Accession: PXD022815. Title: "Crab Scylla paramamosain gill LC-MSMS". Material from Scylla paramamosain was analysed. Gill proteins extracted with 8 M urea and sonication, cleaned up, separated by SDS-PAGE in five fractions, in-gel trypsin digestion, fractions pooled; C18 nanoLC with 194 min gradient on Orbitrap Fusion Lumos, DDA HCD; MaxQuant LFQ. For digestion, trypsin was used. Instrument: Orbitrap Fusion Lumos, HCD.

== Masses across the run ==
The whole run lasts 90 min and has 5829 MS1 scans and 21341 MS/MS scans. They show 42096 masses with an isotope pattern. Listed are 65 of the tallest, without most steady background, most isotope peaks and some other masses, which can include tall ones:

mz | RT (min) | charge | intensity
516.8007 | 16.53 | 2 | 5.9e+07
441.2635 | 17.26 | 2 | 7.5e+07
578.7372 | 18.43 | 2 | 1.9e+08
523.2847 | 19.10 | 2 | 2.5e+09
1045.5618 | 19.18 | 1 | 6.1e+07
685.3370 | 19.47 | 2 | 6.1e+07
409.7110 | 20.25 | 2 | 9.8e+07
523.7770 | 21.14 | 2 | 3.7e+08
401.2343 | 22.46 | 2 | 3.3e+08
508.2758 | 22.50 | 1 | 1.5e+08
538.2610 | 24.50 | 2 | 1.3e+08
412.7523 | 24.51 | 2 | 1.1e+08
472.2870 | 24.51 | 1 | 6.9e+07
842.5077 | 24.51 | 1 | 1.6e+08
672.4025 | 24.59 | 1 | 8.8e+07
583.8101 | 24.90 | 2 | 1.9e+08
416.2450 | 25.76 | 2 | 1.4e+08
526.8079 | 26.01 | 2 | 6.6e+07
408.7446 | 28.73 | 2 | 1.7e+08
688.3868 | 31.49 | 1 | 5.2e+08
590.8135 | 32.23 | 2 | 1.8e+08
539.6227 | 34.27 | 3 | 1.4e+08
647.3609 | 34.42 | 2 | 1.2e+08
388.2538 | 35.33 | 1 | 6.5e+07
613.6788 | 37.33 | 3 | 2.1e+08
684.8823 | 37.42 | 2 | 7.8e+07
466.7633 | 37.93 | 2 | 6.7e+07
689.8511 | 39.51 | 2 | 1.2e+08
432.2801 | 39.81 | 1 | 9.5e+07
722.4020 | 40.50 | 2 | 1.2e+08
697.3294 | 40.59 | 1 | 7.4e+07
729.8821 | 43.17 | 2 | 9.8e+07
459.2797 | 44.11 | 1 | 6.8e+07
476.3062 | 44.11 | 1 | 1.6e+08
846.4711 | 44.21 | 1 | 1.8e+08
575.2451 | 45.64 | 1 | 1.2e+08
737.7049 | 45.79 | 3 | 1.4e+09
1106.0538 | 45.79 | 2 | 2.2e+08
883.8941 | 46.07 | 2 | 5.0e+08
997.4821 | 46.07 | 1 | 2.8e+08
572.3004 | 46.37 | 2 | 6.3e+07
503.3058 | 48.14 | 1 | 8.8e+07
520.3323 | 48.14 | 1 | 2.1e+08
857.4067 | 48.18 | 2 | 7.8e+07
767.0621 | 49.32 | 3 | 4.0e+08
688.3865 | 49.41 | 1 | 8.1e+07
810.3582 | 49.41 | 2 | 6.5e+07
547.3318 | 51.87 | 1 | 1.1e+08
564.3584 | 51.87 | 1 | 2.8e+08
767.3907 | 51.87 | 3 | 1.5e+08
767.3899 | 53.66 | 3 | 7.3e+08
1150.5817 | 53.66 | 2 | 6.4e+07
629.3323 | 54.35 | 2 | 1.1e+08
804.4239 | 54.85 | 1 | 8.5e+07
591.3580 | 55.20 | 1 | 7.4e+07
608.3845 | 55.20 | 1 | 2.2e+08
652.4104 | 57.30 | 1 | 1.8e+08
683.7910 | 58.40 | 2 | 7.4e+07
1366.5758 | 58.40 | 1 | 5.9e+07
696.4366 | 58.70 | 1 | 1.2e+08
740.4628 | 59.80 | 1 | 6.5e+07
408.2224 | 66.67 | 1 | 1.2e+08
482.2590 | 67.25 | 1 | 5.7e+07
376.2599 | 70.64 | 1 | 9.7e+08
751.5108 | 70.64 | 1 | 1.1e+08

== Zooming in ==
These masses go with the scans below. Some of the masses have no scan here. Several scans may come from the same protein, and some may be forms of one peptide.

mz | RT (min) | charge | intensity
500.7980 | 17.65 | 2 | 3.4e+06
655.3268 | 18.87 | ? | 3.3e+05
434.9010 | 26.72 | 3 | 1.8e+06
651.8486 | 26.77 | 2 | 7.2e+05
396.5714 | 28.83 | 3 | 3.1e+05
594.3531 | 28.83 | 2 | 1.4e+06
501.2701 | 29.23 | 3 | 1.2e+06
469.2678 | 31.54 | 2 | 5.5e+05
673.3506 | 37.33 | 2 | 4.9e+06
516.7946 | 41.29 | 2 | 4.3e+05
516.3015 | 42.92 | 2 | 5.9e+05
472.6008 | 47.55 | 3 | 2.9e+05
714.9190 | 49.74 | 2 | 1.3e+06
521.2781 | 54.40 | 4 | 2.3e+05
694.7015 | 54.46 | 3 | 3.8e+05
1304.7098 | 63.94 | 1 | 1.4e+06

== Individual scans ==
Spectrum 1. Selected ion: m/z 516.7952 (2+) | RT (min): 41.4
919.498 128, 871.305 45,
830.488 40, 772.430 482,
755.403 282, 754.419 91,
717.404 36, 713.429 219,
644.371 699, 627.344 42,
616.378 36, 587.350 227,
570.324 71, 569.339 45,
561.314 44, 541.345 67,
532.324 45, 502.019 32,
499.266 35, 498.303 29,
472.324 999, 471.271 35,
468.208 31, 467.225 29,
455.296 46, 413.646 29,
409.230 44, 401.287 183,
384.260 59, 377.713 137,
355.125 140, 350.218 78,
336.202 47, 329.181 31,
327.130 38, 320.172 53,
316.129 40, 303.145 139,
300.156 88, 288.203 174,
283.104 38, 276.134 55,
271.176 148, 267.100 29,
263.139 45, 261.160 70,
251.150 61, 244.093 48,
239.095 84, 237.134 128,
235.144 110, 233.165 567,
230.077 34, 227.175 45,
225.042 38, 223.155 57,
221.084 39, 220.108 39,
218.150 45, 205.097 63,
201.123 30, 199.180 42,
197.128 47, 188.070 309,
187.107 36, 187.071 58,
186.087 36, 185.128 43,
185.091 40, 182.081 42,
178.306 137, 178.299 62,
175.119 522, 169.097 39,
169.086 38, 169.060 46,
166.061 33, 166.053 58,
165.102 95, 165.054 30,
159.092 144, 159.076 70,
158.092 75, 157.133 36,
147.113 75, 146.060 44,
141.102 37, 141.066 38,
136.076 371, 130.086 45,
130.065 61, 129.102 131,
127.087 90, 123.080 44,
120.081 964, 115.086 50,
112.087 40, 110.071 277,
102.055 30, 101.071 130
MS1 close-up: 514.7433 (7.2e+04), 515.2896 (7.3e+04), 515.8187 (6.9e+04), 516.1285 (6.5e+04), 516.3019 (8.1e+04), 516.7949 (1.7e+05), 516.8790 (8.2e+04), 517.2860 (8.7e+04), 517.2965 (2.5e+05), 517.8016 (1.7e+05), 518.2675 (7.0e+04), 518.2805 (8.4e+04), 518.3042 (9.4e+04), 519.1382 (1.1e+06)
Interpretation: LFQGN(deam)ALLR
Match probability: 99%
Alternatives: none
Annotated peaks: 472.324 y(4); 120.081 imm F; 644.371 y(6); 233.165 a(2); 175.119 y(1); 772.430 y(7); 755.403 y(7)-17; 587.350 y(5); 401.287 y(3); 288.203 y(2); 271.176 y(2)-17; 101.071 imm Q; 919.498 y(8); 300.156 int. N(deam)AL; 158.092 y(1)-17; 570.324 y(5)-17; 261.160 b(2); 159.076 int. N(deam)A-28; 384.260 y(3)-17; 187.071 int. N(deam)A; 276.134 int. FQ; 244.093 int. GN(deam)A; 455.296 y(4)-17; 227.175 int. LL; 185.128 int. AL; 627.344 y(6)-17; 199.180 int. LL-28; 112.087 imm R-17; 186.087 int. QG; 157.133 int. AL-28

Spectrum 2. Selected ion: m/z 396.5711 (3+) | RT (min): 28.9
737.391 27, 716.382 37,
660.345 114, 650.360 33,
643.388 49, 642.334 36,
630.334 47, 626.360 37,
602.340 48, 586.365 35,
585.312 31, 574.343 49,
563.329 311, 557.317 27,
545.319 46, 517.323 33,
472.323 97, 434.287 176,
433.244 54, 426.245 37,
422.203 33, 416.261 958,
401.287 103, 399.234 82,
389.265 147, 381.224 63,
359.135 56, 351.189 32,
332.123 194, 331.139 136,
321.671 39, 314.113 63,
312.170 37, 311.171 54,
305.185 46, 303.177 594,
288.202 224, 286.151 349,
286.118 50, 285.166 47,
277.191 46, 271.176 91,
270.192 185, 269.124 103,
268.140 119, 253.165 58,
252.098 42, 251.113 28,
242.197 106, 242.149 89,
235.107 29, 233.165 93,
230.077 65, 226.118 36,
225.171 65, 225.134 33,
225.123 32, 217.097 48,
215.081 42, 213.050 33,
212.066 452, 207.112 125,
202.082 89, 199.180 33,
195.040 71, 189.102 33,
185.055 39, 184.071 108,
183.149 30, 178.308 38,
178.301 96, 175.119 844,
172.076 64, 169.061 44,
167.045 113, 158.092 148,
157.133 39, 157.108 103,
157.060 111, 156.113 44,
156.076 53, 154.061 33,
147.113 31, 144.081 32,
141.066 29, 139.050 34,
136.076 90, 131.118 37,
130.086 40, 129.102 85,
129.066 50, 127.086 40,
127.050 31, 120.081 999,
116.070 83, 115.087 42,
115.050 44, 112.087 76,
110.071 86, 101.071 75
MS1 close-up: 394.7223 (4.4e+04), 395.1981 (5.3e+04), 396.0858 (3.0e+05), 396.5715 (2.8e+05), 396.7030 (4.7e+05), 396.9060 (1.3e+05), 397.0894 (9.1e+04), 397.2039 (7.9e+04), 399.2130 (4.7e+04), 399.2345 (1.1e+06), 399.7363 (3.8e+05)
Compared with scan 1, the neutral mass is about 155.12 Da heavier. Shared peaks include that scan's y(1), y(2), y(3) and y(4).
Interpretation: RLFQGNALLR
Match probability: 99%
Alternatives: none
Annotated peaks: 120.081 imm F; 175.119 y(1); 288.202 y(2); 270.192 b(2); 158.092 y(1)-17; 389.265 a(3); 242.197 a(2); 401.287 y(3); 157.108 y(1)-18; 472.323 y(4); 271.176 y(2)-17; 112.087 imm R-17; 101.071 imm Q; 253.165 b(2)-17; 574.343 a(5); 643.388 y(6); 602.340 b(5); 545.319 b(4); 127.086 b(2)-17^2; 626.360 y(6)-17; 716.382 b(6); 586.365 y(5); 517.323 a(4); 585.312 b(5)-17

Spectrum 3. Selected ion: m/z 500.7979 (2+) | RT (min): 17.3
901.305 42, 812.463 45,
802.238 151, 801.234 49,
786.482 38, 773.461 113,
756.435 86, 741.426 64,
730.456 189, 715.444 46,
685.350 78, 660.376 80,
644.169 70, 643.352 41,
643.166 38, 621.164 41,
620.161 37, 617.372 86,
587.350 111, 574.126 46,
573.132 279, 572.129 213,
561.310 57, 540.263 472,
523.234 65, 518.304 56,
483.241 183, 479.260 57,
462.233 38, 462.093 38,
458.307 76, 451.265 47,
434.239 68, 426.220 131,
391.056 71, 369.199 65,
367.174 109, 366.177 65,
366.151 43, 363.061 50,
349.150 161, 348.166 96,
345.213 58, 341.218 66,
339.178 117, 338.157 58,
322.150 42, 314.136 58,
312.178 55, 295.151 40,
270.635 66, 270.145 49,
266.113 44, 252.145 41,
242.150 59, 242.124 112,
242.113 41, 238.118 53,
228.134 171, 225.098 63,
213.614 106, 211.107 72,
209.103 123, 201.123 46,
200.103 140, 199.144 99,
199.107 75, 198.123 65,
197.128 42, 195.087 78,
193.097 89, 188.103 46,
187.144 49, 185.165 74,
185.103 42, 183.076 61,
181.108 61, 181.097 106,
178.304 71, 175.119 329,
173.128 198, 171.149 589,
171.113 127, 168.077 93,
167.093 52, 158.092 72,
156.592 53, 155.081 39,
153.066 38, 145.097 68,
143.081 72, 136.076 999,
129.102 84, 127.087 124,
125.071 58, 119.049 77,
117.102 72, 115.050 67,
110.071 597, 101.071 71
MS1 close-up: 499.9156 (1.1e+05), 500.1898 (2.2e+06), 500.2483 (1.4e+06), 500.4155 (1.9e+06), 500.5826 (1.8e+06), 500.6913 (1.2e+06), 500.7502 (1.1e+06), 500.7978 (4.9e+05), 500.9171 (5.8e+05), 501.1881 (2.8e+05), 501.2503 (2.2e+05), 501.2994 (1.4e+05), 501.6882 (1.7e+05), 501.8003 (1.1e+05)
Interpretation: VQLVQSK(carb)R
Match probability: 35%
Alternatives: none
Annotated peaks: 175.119 y(1); 228.134 b(2); 773.461 y(6); 756.435 y(6)-17; 660.376 y(5); 211.107 b(2)-17; 158.092 y(1)-17; 101.071 imm Q; 341.218 b(3); 561.310 y(4); 451.265 y(7)^2; 643.352 y(5)-17

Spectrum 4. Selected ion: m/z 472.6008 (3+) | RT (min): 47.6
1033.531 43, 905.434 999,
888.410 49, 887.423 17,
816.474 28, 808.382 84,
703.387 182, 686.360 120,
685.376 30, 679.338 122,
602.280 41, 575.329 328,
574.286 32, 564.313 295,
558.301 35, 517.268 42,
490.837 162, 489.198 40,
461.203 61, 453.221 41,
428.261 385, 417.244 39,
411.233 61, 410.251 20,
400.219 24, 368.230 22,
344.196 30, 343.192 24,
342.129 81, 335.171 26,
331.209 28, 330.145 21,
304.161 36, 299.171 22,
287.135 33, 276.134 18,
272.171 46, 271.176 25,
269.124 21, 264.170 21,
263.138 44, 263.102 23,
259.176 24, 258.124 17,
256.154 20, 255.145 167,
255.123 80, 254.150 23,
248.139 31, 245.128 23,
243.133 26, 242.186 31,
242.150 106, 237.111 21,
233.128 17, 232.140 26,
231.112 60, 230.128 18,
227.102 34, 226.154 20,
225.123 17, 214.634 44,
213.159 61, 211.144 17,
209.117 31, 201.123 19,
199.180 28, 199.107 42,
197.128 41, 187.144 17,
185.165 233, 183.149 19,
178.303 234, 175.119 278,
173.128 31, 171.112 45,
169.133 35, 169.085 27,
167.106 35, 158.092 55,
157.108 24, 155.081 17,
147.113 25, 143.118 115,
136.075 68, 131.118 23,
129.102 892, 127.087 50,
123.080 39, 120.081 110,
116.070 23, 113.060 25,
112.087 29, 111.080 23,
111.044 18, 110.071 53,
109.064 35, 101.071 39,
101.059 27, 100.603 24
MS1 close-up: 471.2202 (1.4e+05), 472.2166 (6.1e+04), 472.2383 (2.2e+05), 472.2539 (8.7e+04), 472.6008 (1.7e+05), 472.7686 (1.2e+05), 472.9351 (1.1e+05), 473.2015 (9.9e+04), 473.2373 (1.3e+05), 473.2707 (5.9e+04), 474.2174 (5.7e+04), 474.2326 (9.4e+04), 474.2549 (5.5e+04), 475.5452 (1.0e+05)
Interpretation: VLGLKPEDFLER
Match probability: 99%
Alternatives: none
Annotated peaks: 905.434 y(7); 564.313 y(4); 175.119 y(1); 185.165 a(2); 679.338 y(5); 120.081 imm F; 808.382 y(6); 342.129 int. PED; 213.159 b(2); 158.092 y(1)-17; 888.410 y(7)-17; 1033.531 y(8); 517.268 y(8)^2; 453.221 y(7)^2; 602.280 int. PEDFL; 489.198 int. PEDF; 417.244 y(3); 304.161 y(2); 287.135 y(2)-17; 242.186 a(3); 112.087 imm R-17; 157.108 y(1)-18; 400.219 y(3)-17; 887.423 y(7)-18

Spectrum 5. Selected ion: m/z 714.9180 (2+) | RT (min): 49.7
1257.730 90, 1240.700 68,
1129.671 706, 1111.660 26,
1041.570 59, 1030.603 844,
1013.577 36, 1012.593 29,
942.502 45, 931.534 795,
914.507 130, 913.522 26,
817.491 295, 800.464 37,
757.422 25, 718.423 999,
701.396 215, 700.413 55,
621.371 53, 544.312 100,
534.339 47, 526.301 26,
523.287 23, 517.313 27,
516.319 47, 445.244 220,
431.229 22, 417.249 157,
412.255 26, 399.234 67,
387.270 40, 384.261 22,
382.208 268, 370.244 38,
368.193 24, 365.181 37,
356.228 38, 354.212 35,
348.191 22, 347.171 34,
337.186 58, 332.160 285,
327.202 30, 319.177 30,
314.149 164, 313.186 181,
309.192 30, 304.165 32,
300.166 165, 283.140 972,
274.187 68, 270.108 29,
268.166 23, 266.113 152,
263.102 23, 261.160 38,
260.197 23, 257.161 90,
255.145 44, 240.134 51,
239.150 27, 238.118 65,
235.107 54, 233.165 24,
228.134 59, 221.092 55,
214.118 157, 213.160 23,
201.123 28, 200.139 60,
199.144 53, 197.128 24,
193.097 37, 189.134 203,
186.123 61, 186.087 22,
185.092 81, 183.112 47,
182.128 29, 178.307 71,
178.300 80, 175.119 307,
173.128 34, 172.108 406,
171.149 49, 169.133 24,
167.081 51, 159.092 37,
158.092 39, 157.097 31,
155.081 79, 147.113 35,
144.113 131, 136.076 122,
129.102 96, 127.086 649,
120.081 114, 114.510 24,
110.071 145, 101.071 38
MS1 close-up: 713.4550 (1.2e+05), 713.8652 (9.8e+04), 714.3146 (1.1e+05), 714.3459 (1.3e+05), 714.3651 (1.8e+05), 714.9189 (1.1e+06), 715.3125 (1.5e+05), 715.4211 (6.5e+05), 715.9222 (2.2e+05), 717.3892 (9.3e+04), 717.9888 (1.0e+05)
Interpretation: K(carb)QVVNVPSFIVR
Match probability: 60%
Alternatives: (carb)-KQVVNVPSFIVR, probability 30%
Annotated peaks, assuming the first: 718.423 y(6); 283.140 b(2)-17; 1030.603 y(9); 931.534 y(8); 1129.671 y(10); 175.119 y(1); 817.491 y(7); 332.160 int. PSF; 382.208 b(3)-17; 445.244 int. PSFI; 701.396 y(6)-17; 313.186 int. VVN; 300.166 b(2); 314.149 int. PSF-18; 214.118 int. VN; 144.113 a(1); 914.507 y(8)-17; 120.081 imm F; 544.312 int. PSFIV; 1257.730 y(11); 257.161 y(2)-17; 185.092 int. PS; 1240.700 y(11)-17; 274.187 y(2); 399.234 b(3); 186.123 int. VN-28; 200.139 int. QV-28; 228.134 int. QV; 700.413 y(6)-18; 235.107 int. SF; 621.371 y(5); 199.144 int. VV; 167.081 int. PS-18; 171.149 int. VV-28; 534.339 y(4); 387.270 y(3); 158.092 y(1)-17; 370.244 y(3)-17; 101.071 imm Q; 261.160 int. FI; 800.464 y(7)-17; 1013.577 y(9)-17; 157.097 int. PS-28; 327.202 int. QVV; 1012.593 y(9)-18; 517.313 y(4)-17; 412.255 int. VVNV; 1111.660 y(10)-18; 913.522 y(8)-18; 169.133 int. VP-28; 233.165 int. FI-28; 197.128 int. VP; 213.160 int. IV; 348.191 int. SFI; 431.229 int. VPSF

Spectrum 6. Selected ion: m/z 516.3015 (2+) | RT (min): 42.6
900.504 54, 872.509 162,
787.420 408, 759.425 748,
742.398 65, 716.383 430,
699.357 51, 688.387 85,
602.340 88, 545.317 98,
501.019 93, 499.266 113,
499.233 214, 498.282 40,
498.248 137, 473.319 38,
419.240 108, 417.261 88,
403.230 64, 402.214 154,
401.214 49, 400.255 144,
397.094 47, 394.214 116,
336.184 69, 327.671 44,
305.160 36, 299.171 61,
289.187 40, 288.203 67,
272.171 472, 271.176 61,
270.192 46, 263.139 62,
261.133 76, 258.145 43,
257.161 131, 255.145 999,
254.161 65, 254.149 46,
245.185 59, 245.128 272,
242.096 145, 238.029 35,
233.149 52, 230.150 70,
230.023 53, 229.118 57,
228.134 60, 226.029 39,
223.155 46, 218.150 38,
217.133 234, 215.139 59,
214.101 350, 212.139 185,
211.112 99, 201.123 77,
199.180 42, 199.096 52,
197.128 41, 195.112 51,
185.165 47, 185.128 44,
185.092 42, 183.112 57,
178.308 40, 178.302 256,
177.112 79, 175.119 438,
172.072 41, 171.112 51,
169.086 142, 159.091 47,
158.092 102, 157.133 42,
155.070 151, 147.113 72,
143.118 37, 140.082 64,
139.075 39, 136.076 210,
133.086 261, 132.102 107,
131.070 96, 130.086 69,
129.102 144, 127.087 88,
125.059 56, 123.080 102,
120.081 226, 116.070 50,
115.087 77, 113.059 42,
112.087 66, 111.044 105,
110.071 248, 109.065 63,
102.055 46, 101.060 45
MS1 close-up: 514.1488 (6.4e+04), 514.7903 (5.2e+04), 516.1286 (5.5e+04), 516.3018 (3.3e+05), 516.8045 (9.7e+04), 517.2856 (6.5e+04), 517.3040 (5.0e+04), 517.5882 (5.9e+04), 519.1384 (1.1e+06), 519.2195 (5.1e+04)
Relative to scan 2, the neutral mass is about 156.10 Da lighter. The peaks in common include scan 2's b(2), b(4), b(5) and b(6). Shifted by that mass: scan 2's y(2) to 132.102 (y(1) here), y(3) to 245.185 (y(2) here).
Interpretation: RLFQGNALL
Match probability: 85%
Alternatives: none
Annotated peaks: 759.425 a(7); 716.383 b(6); 787.420 b(7); 120.081 imm F; 872.509 a(8); 394.214 b(7)^2; 132.102 y(1); 545.317 b(4); 602.340 b(5); 417.261 b(3); 688.387 a(6); 112.087 imm R-17; 245.185 y(2); 900.504 b(8); 699.357 b(6)-17; 270.192 b(2)

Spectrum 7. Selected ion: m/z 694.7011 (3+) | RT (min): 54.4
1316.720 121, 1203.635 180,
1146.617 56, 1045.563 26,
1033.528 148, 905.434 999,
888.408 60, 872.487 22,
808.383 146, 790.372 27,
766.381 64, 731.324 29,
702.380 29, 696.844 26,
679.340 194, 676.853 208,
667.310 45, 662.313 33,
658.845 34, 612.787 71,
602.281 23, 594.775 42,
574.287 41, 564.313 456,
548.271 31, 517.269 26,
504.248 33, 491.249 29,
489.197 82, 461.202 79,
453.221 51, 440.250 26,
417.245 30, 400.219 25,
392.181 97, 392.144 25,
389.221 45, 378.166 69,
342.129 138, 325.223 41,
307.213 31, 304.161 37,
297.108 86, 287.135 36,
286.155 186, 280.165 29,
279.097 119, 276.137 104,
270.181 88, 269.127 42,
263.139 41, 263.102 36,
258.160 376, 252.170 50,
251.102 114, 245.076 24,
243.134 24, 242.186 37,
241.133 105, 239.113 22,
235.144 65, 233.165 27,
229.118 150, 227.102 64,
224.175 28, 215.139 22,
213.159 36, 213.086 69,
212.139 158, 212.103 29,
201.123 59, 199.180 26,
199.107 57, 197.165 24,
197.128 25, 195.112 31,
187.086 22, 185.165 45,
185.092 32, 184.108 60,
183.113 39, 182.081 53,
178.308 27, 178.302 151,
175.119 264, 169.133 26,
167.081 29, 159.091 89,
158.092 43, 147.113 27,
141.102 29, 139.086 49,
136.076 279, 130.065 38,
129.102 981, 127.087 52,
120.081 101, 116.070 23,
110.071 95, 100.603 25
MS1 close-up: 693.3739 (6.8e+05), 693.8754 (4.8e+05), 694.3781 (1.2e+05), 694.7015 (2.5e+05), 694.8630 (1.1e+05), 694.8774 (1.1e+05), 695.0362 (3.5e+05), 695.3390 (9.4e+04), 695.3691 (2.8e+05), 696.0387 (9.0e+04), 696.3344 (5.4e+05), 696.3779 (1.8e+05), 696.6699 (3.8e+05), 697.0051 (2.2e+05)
Against scan 4, this peptide measures about 666.30 Da heavier. Recurring here: that scan's y(3), y(4), y(5), y(6), y(7), y(7)^2, y(8) and y(8)^2.
Interpretation: M(ox)KLDYVLGLKPEDFLER
Match probability: 99%
Alternatives: none
Annotated peaks: 905.434 y(7); 564.313 y(4); 136.076 imm Y; 175.119 y(1); 679.340 y(5); 1203.635 y(10); 212.139 b(2)-64; 229.118 int. LD; 1033.528 y(8); 808.383 y(6); 342.129 int. PED; 1316.720 y(11); 279.097 int. DY; 251.102 int. DY-28; 276.137 b(2); 120.081 imm F; 392.181 int. LDY; 270.181 int. VLG; 489.197 int. PEDF; 378.166 int. DYV; 235.144 int. YV-28; 227.102 int. PE; 766.381 b(6); 888.408 y(7)-17; 201.123 int. LD-28; 199.107 int. PE-28; 1146.617 y(9); 453.221 y(7)^2; 185.165 int. VL-28; 389.221 b(3); 667.310 b(5); 158.092 y(1)-17; 263.139 int. YV; 325.223 b(3)-64; 304.161 y(2); 242.186 int. KL; 213.159 int. VL; 263.102 int. DF; 287.135 y(2)-17; 504.248 b(4); 662.313 y(5)-17; 195.112 b(3)^2; 417.245 y(3); 491.249 int. LDYV; 702.380 b(12)^2; 731.324 int. PEDFLE; 790.372 y(6)-18; 440.250 b(4)-64; 517.269 y(8)^2; 400.219 y(3)-17; 392.144 int. EDF; 243.134 int. LE; 245.076 int. ED; 602.281 int. PEDFL; 215.139 int. LE-28; 872.487 b(8)-64

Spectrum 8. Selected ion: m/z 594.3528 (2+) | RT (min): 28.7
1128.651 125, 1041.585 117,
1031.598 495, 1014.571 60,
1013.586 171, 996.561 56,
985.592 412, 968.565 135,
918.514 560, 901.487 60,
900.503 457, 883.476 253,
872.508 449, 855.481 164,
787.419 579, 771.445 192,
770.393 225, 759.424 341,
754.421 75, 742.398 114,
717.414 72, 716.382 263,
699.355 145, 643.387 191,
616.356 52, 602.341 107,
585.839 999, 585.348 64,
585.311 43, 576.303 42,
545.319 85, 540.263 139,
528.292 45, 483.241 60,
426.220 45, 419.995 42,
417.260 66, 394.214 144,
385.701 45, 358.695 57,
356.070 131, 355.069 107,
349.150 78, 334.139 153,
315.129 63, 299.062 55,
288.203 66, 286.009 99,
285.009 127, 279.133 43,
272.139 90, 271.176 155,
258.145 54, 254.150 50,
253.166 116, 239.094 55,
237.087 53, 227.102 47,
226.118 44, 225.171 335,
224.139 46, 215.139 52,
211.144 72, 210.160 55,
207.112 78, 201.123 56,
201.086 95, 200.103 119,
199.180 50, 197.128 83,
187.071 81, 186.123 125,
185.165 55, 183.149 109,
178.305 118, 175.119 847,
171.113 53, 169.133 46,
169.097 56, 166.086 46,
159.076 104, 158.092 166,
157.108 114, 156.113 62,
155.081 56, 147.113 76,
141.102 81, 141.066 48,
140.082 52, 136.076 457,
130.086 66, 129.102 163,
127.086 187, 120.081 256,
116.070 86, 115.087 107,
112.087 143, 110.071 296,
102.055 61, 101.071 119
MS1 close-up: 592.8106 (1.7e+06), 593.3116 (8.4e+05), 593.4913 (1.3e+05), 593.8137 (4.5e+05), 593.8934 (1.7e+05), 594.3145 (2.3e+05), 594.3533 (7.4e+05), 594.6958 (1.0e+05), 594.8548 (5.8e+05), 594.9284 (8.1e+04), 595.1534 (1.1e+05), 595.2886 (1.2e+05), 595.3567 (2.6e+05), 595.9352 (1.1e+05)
Same neutral mass as scan 2, at another charge and at about the same time. The peaks in common include that scan's b(4), b(5), b(6), y(1), y(2) and y(6).
Interpretation: RLFQGNALLR
Match probability: 99%
Alternatives: none
Annotated peaks: 585.839 precursor-17^2; 175.119 y(1); 787.419 b(7); 918.514 y(8); 1031.598 y(9); 900.503 b(8); 872.508 a(8); 985.592 a(9); 759.424 a(7); 716.382 b(6); 120.081 imm F; 883.476 b(8)-17; 770.393 b(7)-17; 771.445 y(7); 643.387 y(6); 1013.586 b(9); 158.092 y(1)-17; 271.176 y(2)-17; 699.355 b(6)-17; 394.214 b(7)^2; 112.087 imm R-17; 101.071 imm Q; 253.166 b(2)-17; 157.108 y(1)-18; 602.341 b(5); 545.319 b(4); 754.421 y(7)-17; 288.203 y(2); 417.260 b(3); 585.348 precursor-18^2; 901.487 y(8)-17; 1014.571 y(9)-17; 358.695 b(6)^2; 996.561 b(9)-17; 528.292 b(4)-17; 385.701 b(7)-17^2; 585.311 b(5)-17

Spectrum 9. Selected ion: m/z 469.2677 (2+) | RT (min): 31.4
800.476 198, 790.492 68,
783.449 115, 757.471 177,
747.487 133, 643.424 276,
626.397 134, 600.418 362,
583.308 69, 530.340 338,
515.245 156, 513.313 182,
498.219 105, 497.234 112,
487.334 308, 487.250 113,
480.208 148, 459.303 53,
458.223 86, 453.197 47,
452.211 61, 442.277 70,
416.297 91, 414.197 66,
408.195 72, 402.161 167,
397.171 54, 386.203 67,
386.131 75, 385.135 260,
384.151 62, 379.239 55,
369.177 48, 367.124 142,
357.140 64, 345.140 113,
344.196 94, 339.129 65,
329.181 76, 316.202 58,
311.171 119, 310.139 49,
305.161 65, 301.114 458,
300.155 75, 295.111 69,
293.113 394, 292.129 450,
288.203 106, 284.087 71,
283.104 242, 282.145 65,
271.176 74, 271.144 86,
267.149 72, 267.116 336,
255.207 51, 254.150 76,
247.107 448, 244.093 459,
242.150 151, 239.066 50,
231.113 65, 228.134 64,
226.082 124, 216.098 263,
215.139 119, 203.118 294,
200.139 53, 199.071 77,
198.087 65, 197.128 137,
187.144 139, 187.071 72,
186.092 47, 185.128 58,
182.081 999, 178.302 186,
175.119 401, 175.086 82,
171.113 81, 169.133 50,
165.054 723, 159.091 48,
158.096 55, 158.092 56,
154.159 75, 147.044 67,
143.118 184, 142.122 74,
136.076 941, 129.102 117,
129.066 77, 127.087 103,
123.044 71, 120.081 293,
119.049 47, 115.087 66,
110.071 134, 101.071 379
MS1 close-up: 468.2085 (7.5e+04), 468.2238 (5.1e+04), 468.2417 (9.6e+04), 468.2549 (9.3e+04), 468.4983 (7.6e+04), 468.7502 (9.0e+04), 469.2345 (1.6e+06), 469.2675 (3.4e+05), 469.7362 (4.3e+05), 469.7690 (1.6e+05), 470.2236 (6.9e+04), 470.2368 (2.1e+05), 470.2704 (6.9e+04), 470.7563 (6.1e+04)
Interpretation: M(ox)FLAK(carb)IR
Match probability: 90%
Alternatives: none
Annotated peaks: 175.119 y(1); 530.340 y(4); 267.116 a(2); 120.081 imm F; 643.424 y(5); 513.313 y(4)-17; 626.397 y(5)-17; 288.203 y(2); 344.196 b(3)-64; 271.176 y(2)-17; 408.195 b(3); 442.277 y(3)-17; 295.111 b(2); 790.492 y(6); 231.113 b(2)-64; 158.092 y(1)-17; 459.303 y(3)

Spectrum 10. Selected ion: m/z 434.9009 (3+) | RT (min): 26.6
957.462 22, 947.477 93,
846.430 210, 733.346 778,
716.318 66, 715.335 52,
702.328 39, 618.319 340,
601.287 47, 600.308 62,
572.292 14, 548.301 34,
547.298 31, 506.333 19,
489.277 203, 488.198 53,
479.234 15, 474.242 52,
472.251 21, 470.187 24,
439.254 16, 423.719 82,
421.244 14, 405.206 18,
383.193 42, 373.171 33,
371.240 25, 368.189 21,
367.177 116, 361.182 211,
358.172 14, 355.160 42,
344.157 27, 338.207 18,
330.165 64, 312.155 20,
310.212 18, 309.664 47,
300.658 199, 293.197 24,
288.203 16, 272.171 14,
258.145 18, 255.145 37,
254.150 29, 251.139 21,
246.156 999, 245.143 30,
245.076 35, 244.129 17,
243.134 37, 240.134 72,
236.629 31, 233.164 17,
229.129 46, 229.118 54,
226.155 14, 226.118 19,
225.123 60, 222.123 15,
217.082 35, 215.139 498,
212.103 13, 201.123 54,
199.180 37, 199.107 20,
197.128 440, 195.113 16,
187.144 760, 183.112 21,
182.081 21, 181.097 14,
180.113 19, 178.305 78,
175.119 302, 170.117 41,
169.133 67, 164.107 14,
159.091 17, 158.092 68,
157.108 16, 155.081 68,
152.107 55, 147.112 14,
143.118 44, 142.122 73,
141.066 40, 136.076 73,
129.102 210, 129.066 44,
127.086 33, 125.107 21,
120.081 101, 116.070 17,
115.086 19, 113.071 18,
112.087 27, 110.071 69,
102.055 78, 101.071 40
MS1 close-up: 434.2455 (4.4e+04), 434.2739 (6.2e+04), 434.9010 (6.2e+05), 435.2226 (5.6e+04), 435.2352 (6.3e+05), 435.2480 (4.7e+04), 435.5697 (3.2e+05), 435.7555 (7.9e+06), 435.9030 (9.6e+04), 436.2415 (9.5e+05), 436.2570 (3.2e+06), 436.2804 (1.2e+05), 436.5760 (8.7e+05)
Interpretation: ELLTLDEKDAR
Match probability: 99%
Alternatives: none
Annotated peaks: 246.156 y(2); 733.346 y(6); 215.139 a(2); 618.319 y(5); 175.119 y(1); 361.182 y(3); 846.430 y(7); 489.277 y(4); 300.658 y(5)-18^2; 367.177 y(6)^2; 947.477 y(8); 423.719 y(7)^2; 102.055 a(1); 240.134 int. EK-18; 158.092 y(1)-17; 716.318 y(6)-17; 330.165 int. TLD; 600.308 y(5)-18; 225.123 b(2)-18; 229.118 int. LD; 201.123 int. LD-28; 488.198 int. DEKD; 474.242 y(8)^2; 715.335 y(6)-18; 309.664 y(5)^2; 601.287 y(5)-17; 229.129 y(2)-17; 355.160 int. DEK-18; 243.134 b(2); 217.082 int. DE-28; 245.076 int. DE; 373.171 int. DEK; 236.629 y(4)-17^2; 245.143 y(4)^2; 112.087 imm R-17; 344.157 y(3)-17; 472.251 y(4)-17; 312.155 int. TLD-18; 338.207 b(3)-18; 258.145 int. EK; 244.129 int. KD; 439.254 b(4)-18; 157.108 y(1)-18; 358.172 y(6)-18^2; 181.097 y(3)^2

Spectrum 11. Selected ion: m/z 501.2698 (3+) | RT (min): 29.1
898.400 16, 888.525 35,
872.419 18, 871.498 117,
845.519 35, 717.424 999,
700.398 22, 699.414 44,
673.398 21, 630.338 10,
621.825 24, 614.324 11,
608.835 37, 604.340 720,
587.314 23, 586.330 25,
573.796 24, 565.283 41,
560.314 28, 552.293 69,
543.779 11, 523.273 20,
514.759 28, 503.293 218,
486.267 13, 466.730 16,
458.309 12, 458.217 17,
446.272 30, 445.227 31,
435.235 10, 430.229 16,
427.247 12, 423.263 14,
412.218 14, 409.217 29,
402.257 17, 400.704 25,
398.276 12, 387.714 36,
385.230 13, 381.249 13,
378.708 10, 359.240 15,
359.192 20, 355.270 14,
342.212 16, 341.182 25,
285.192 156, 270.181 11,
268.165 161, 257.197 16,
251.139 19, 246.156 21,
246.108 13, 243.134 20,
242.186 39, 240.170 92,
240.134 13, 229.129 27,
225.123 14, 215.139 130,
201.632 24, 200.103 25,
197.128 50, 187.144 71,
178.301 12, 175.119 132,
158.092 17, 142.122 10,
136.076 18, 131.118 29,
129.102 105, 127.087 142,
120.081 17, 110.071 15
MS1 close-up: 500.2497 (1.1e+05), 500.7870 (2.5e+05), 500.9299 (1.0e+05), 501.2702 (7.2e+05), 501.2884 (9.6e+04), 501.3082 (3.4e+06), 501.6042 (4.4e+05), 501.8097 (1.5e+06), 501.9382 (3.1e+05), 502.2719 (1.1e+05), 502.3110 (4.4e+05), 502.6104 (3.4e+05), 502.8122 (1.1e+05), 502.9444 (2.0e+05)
Interpretation: ELLTLDEK(carb)DARR
Match probability: 30%
Alternatives: none
Annotated peaks: 175.119 y(1); 215.139 a(2); 565.283 y(9)-17^2; 409.217 y(6)^2; 514.759 y(8)-17^2; 400.704 y(6)-17^2; 621.825 y(10)-17^2; 573.796 y(9)^2; 201.632 y(3)^2; 523.273 y(8)^2; 243.134 b(2); 402.257 y(3); 158.092 y(1)-17; 458.217 y(7)-17^2; 466.730 y(7)^2; 225.123 b(2)-18; 385.230 y(3)-17; 630.338 y(10)^2

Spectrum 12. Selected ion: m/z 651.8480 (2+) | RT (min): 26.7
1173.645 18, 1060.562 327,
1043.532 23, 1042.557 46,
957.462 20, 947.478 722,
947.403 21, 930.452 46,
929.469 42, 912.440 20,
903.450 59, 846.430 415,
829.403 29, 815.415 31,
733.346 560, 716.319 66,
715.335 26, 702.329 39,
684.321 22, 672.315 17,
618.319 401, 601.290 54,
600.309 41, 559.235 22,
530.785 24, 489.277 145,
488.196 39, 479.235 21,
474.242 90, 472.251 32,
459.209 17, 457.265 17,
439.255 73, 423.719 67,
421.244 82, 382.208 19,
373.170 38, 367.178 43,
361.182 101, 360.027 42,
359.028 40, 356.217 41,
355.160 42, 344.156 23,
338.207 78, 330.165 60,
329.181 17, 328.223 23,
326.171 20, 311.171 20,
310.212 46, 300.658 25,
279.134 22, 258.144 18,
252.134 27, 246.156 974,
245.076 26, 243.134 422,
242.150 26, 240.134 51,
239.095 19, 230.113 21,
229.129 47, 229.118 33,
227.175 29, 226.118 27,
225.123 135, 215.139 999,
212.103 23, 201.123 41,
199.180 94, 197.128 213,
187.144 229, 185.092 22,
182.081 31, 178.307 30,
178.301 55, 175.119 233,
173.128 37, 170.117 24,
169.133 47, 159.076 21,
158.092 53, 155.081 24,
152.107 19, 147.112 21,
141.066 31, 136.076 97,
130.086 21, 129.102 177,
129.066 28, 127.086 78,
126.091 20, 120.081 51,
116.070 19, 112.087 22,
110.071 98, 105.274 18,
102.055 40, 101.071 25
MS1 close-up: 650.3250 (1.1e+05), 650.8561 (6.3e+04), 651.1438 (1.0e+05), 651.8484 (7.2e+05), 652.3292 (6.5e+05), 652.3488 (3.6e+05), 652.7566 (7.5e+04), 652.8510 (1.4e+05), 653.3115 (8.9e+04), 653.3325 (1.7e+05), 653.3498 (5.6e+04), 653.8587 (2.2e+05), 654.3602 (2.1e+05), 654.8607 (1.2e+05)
Same neutral mass as scan 10, in a different charge state and at about the same time. The peaks in common include scan 10's y(4), y(5), y(6), y(6)^2, y(7), y(7)^2, y(8) and y(8)^2.
Interpretation: ELLTLDEKDAR
Match probability: 99%
Alternatives: none
Annotated peaks: 215.139 a(2); 246.156 y(2); 947.478 y(8); 733.346 y(6); 243.134 b(2); 846.430 y(7); 618.319 y(5); 1060.562 y(9); 175.119 y(1); 489.277 y(4); 225.123 b(2)-18; 361.182 y(3); 199.180 int. LL-28; 474.242 y(8)^2; 338.207 b(3)-18; 439.255 b(4)-18; 423.719 y(7)^2; 716.319 y(6)-17; 330.165 int. TLD; 601.290 y(5)-17; 158.092 y(1)-17; 240.134 int. EK-18; 229.129 y(2)-17; 930.452 y(8)-17; 1042.557 y(9)-18; 367.178 y(6)^2; 929.469 y(8)-18; 355.160 int. DEK-18; 356.217 b(3); 600.309 y(5)-18; 201.123 int. LD-28; 102.055 a(1); 488.196 int. DEKD; 373.170 int. DEK; 229.118 int. LD; 472.251 y(4)-17; 227.175 int. LL; 829.403 y(7)-17; 245.076 int. DE; 715.335 y(6)-18; 300.658 y(5)-18^2; 530.785 y(9)^2; 344.156 y(3)-17; 1043.532 y(9)-17; 328.223 a(3); 112.087 imm R-17; 1173.645 y(10); 258.144 int. EK; 457.265 b(4); 459.209 int. TLDE

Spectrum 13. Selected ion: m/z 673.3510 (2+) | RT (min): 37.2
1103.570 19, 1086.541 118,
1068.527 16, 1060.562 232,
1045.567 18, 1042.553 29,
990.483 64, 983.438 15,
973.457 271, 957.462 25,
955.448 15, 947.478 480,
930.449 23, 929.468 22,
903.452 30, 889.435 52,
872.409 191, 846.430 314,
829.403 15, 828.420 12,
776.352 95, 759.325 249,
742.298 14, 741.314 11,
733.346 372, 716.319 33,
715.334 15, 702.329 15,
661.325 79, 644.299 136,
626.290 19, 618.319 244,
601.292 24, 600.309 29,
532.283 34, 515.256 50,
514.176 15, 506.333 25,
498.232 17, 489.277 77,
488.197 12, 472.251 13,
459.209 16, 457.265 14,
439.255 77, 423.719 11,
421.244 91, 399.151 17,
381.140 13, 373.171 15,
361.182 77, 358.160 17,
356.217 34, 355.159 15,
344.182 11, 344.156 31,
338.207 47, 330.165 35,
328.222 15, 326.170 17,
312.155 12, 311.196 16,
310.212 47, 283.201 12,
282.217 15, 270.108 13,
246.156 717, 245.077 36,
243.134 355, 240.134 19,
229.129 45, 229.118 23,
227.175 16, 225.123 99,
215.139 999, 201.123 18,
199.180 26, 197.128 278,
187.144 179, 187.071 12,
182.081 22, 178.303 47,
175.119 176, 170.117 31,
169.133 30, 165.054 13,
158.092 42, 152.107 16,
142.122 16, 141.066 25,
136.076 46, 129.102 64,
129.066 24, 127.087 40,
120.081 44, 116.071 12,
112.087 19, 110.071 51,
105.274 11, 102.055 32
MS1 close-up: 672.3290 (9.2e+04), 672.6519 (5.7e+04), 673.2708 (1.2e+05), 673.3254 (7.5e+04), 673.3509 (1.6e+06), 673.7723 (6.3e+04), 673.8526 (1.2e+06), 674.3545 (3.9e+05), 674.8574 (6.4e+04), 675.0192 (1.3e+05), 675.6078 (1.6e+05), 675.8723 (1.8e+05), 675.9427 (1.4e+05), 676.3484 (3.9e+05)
Interpretation: none found

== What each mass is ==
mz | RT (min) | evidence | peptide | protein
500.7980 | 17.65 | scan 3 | VQLVQSK(carb)R (only a guess) | Small ribosomal subunit protein uS4 (A0AAW0TY12), if the peptide is right
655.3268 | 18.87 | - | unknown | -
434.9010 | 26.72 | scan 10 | ELLTLDEKDAR | Small ribosomal subunit protein uS4 (A0AAW0TY12)
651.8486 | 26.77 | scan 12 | ELLTLDEKDAR | Small ribosomal subunit protein uS4 (A0AAW0TY12)
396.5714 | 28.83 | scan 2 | RLFQGNALLR | Small ribosomal subunit protein uS4 (A0AAW0TY12)
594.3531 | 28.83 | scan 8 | RLFQGNALLR | Small ribosomal subunit protein uS4 (A0AAW0TY12)
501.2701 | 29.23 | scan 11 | ELLTLDEK(carb)DARR (only a guess) | Small ribosomal subunit protein uS4 (A0AAW0TY12), if the peptide is right
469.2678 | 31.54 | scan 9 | M(ox)FLAK(carb)IR | Small ribosomal subunit protein uS4 (A0AAW0TY12)
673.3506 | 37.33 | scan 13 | unknown | -
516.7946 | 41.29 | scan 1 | LFQGN(deam)ALLR | Small ribosomal subunit protein uS4 (A0AAW0TY12)
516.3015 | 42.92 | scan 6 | RLFQGNALL | Small ribosomal subunit protein uS4 (A0AAW0TY12)
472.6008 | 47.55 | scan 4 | VLGLKPEDFLER | Small ribosomal subunit protein uS4 (A0AAW0TY12)
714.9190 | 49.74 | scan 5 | K(carb)QVVNVPSFIVR (site uncertain) | Small ribosomal subunit protein uS4 (A0AAW0TY12)
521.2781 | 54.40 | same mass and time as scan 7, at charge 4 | M(ox)KLDYVLGLKPEDFLER | Small ribosomal subunit protein uS4 (A0AAW0TY12)
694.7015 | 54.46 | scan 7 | M(ox)KLDYVLGLKPEDFLER | Small ribosomal subunit protein uS4 (A0AAW0TY12)
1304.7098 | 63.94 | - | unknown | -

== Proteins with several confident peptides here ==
- Scans 1, 2, 4, 5, 6, 7, 8, 9, 10 and 12: 8 peptides of Small ribosomal subunit protein uS4 (O3P69_014749, A0AAW0TY12). These scans cover residues 49-55, 60-80, 93-109 and 140-151 of its 194 residues. Scans 3 and 11 may belong here too.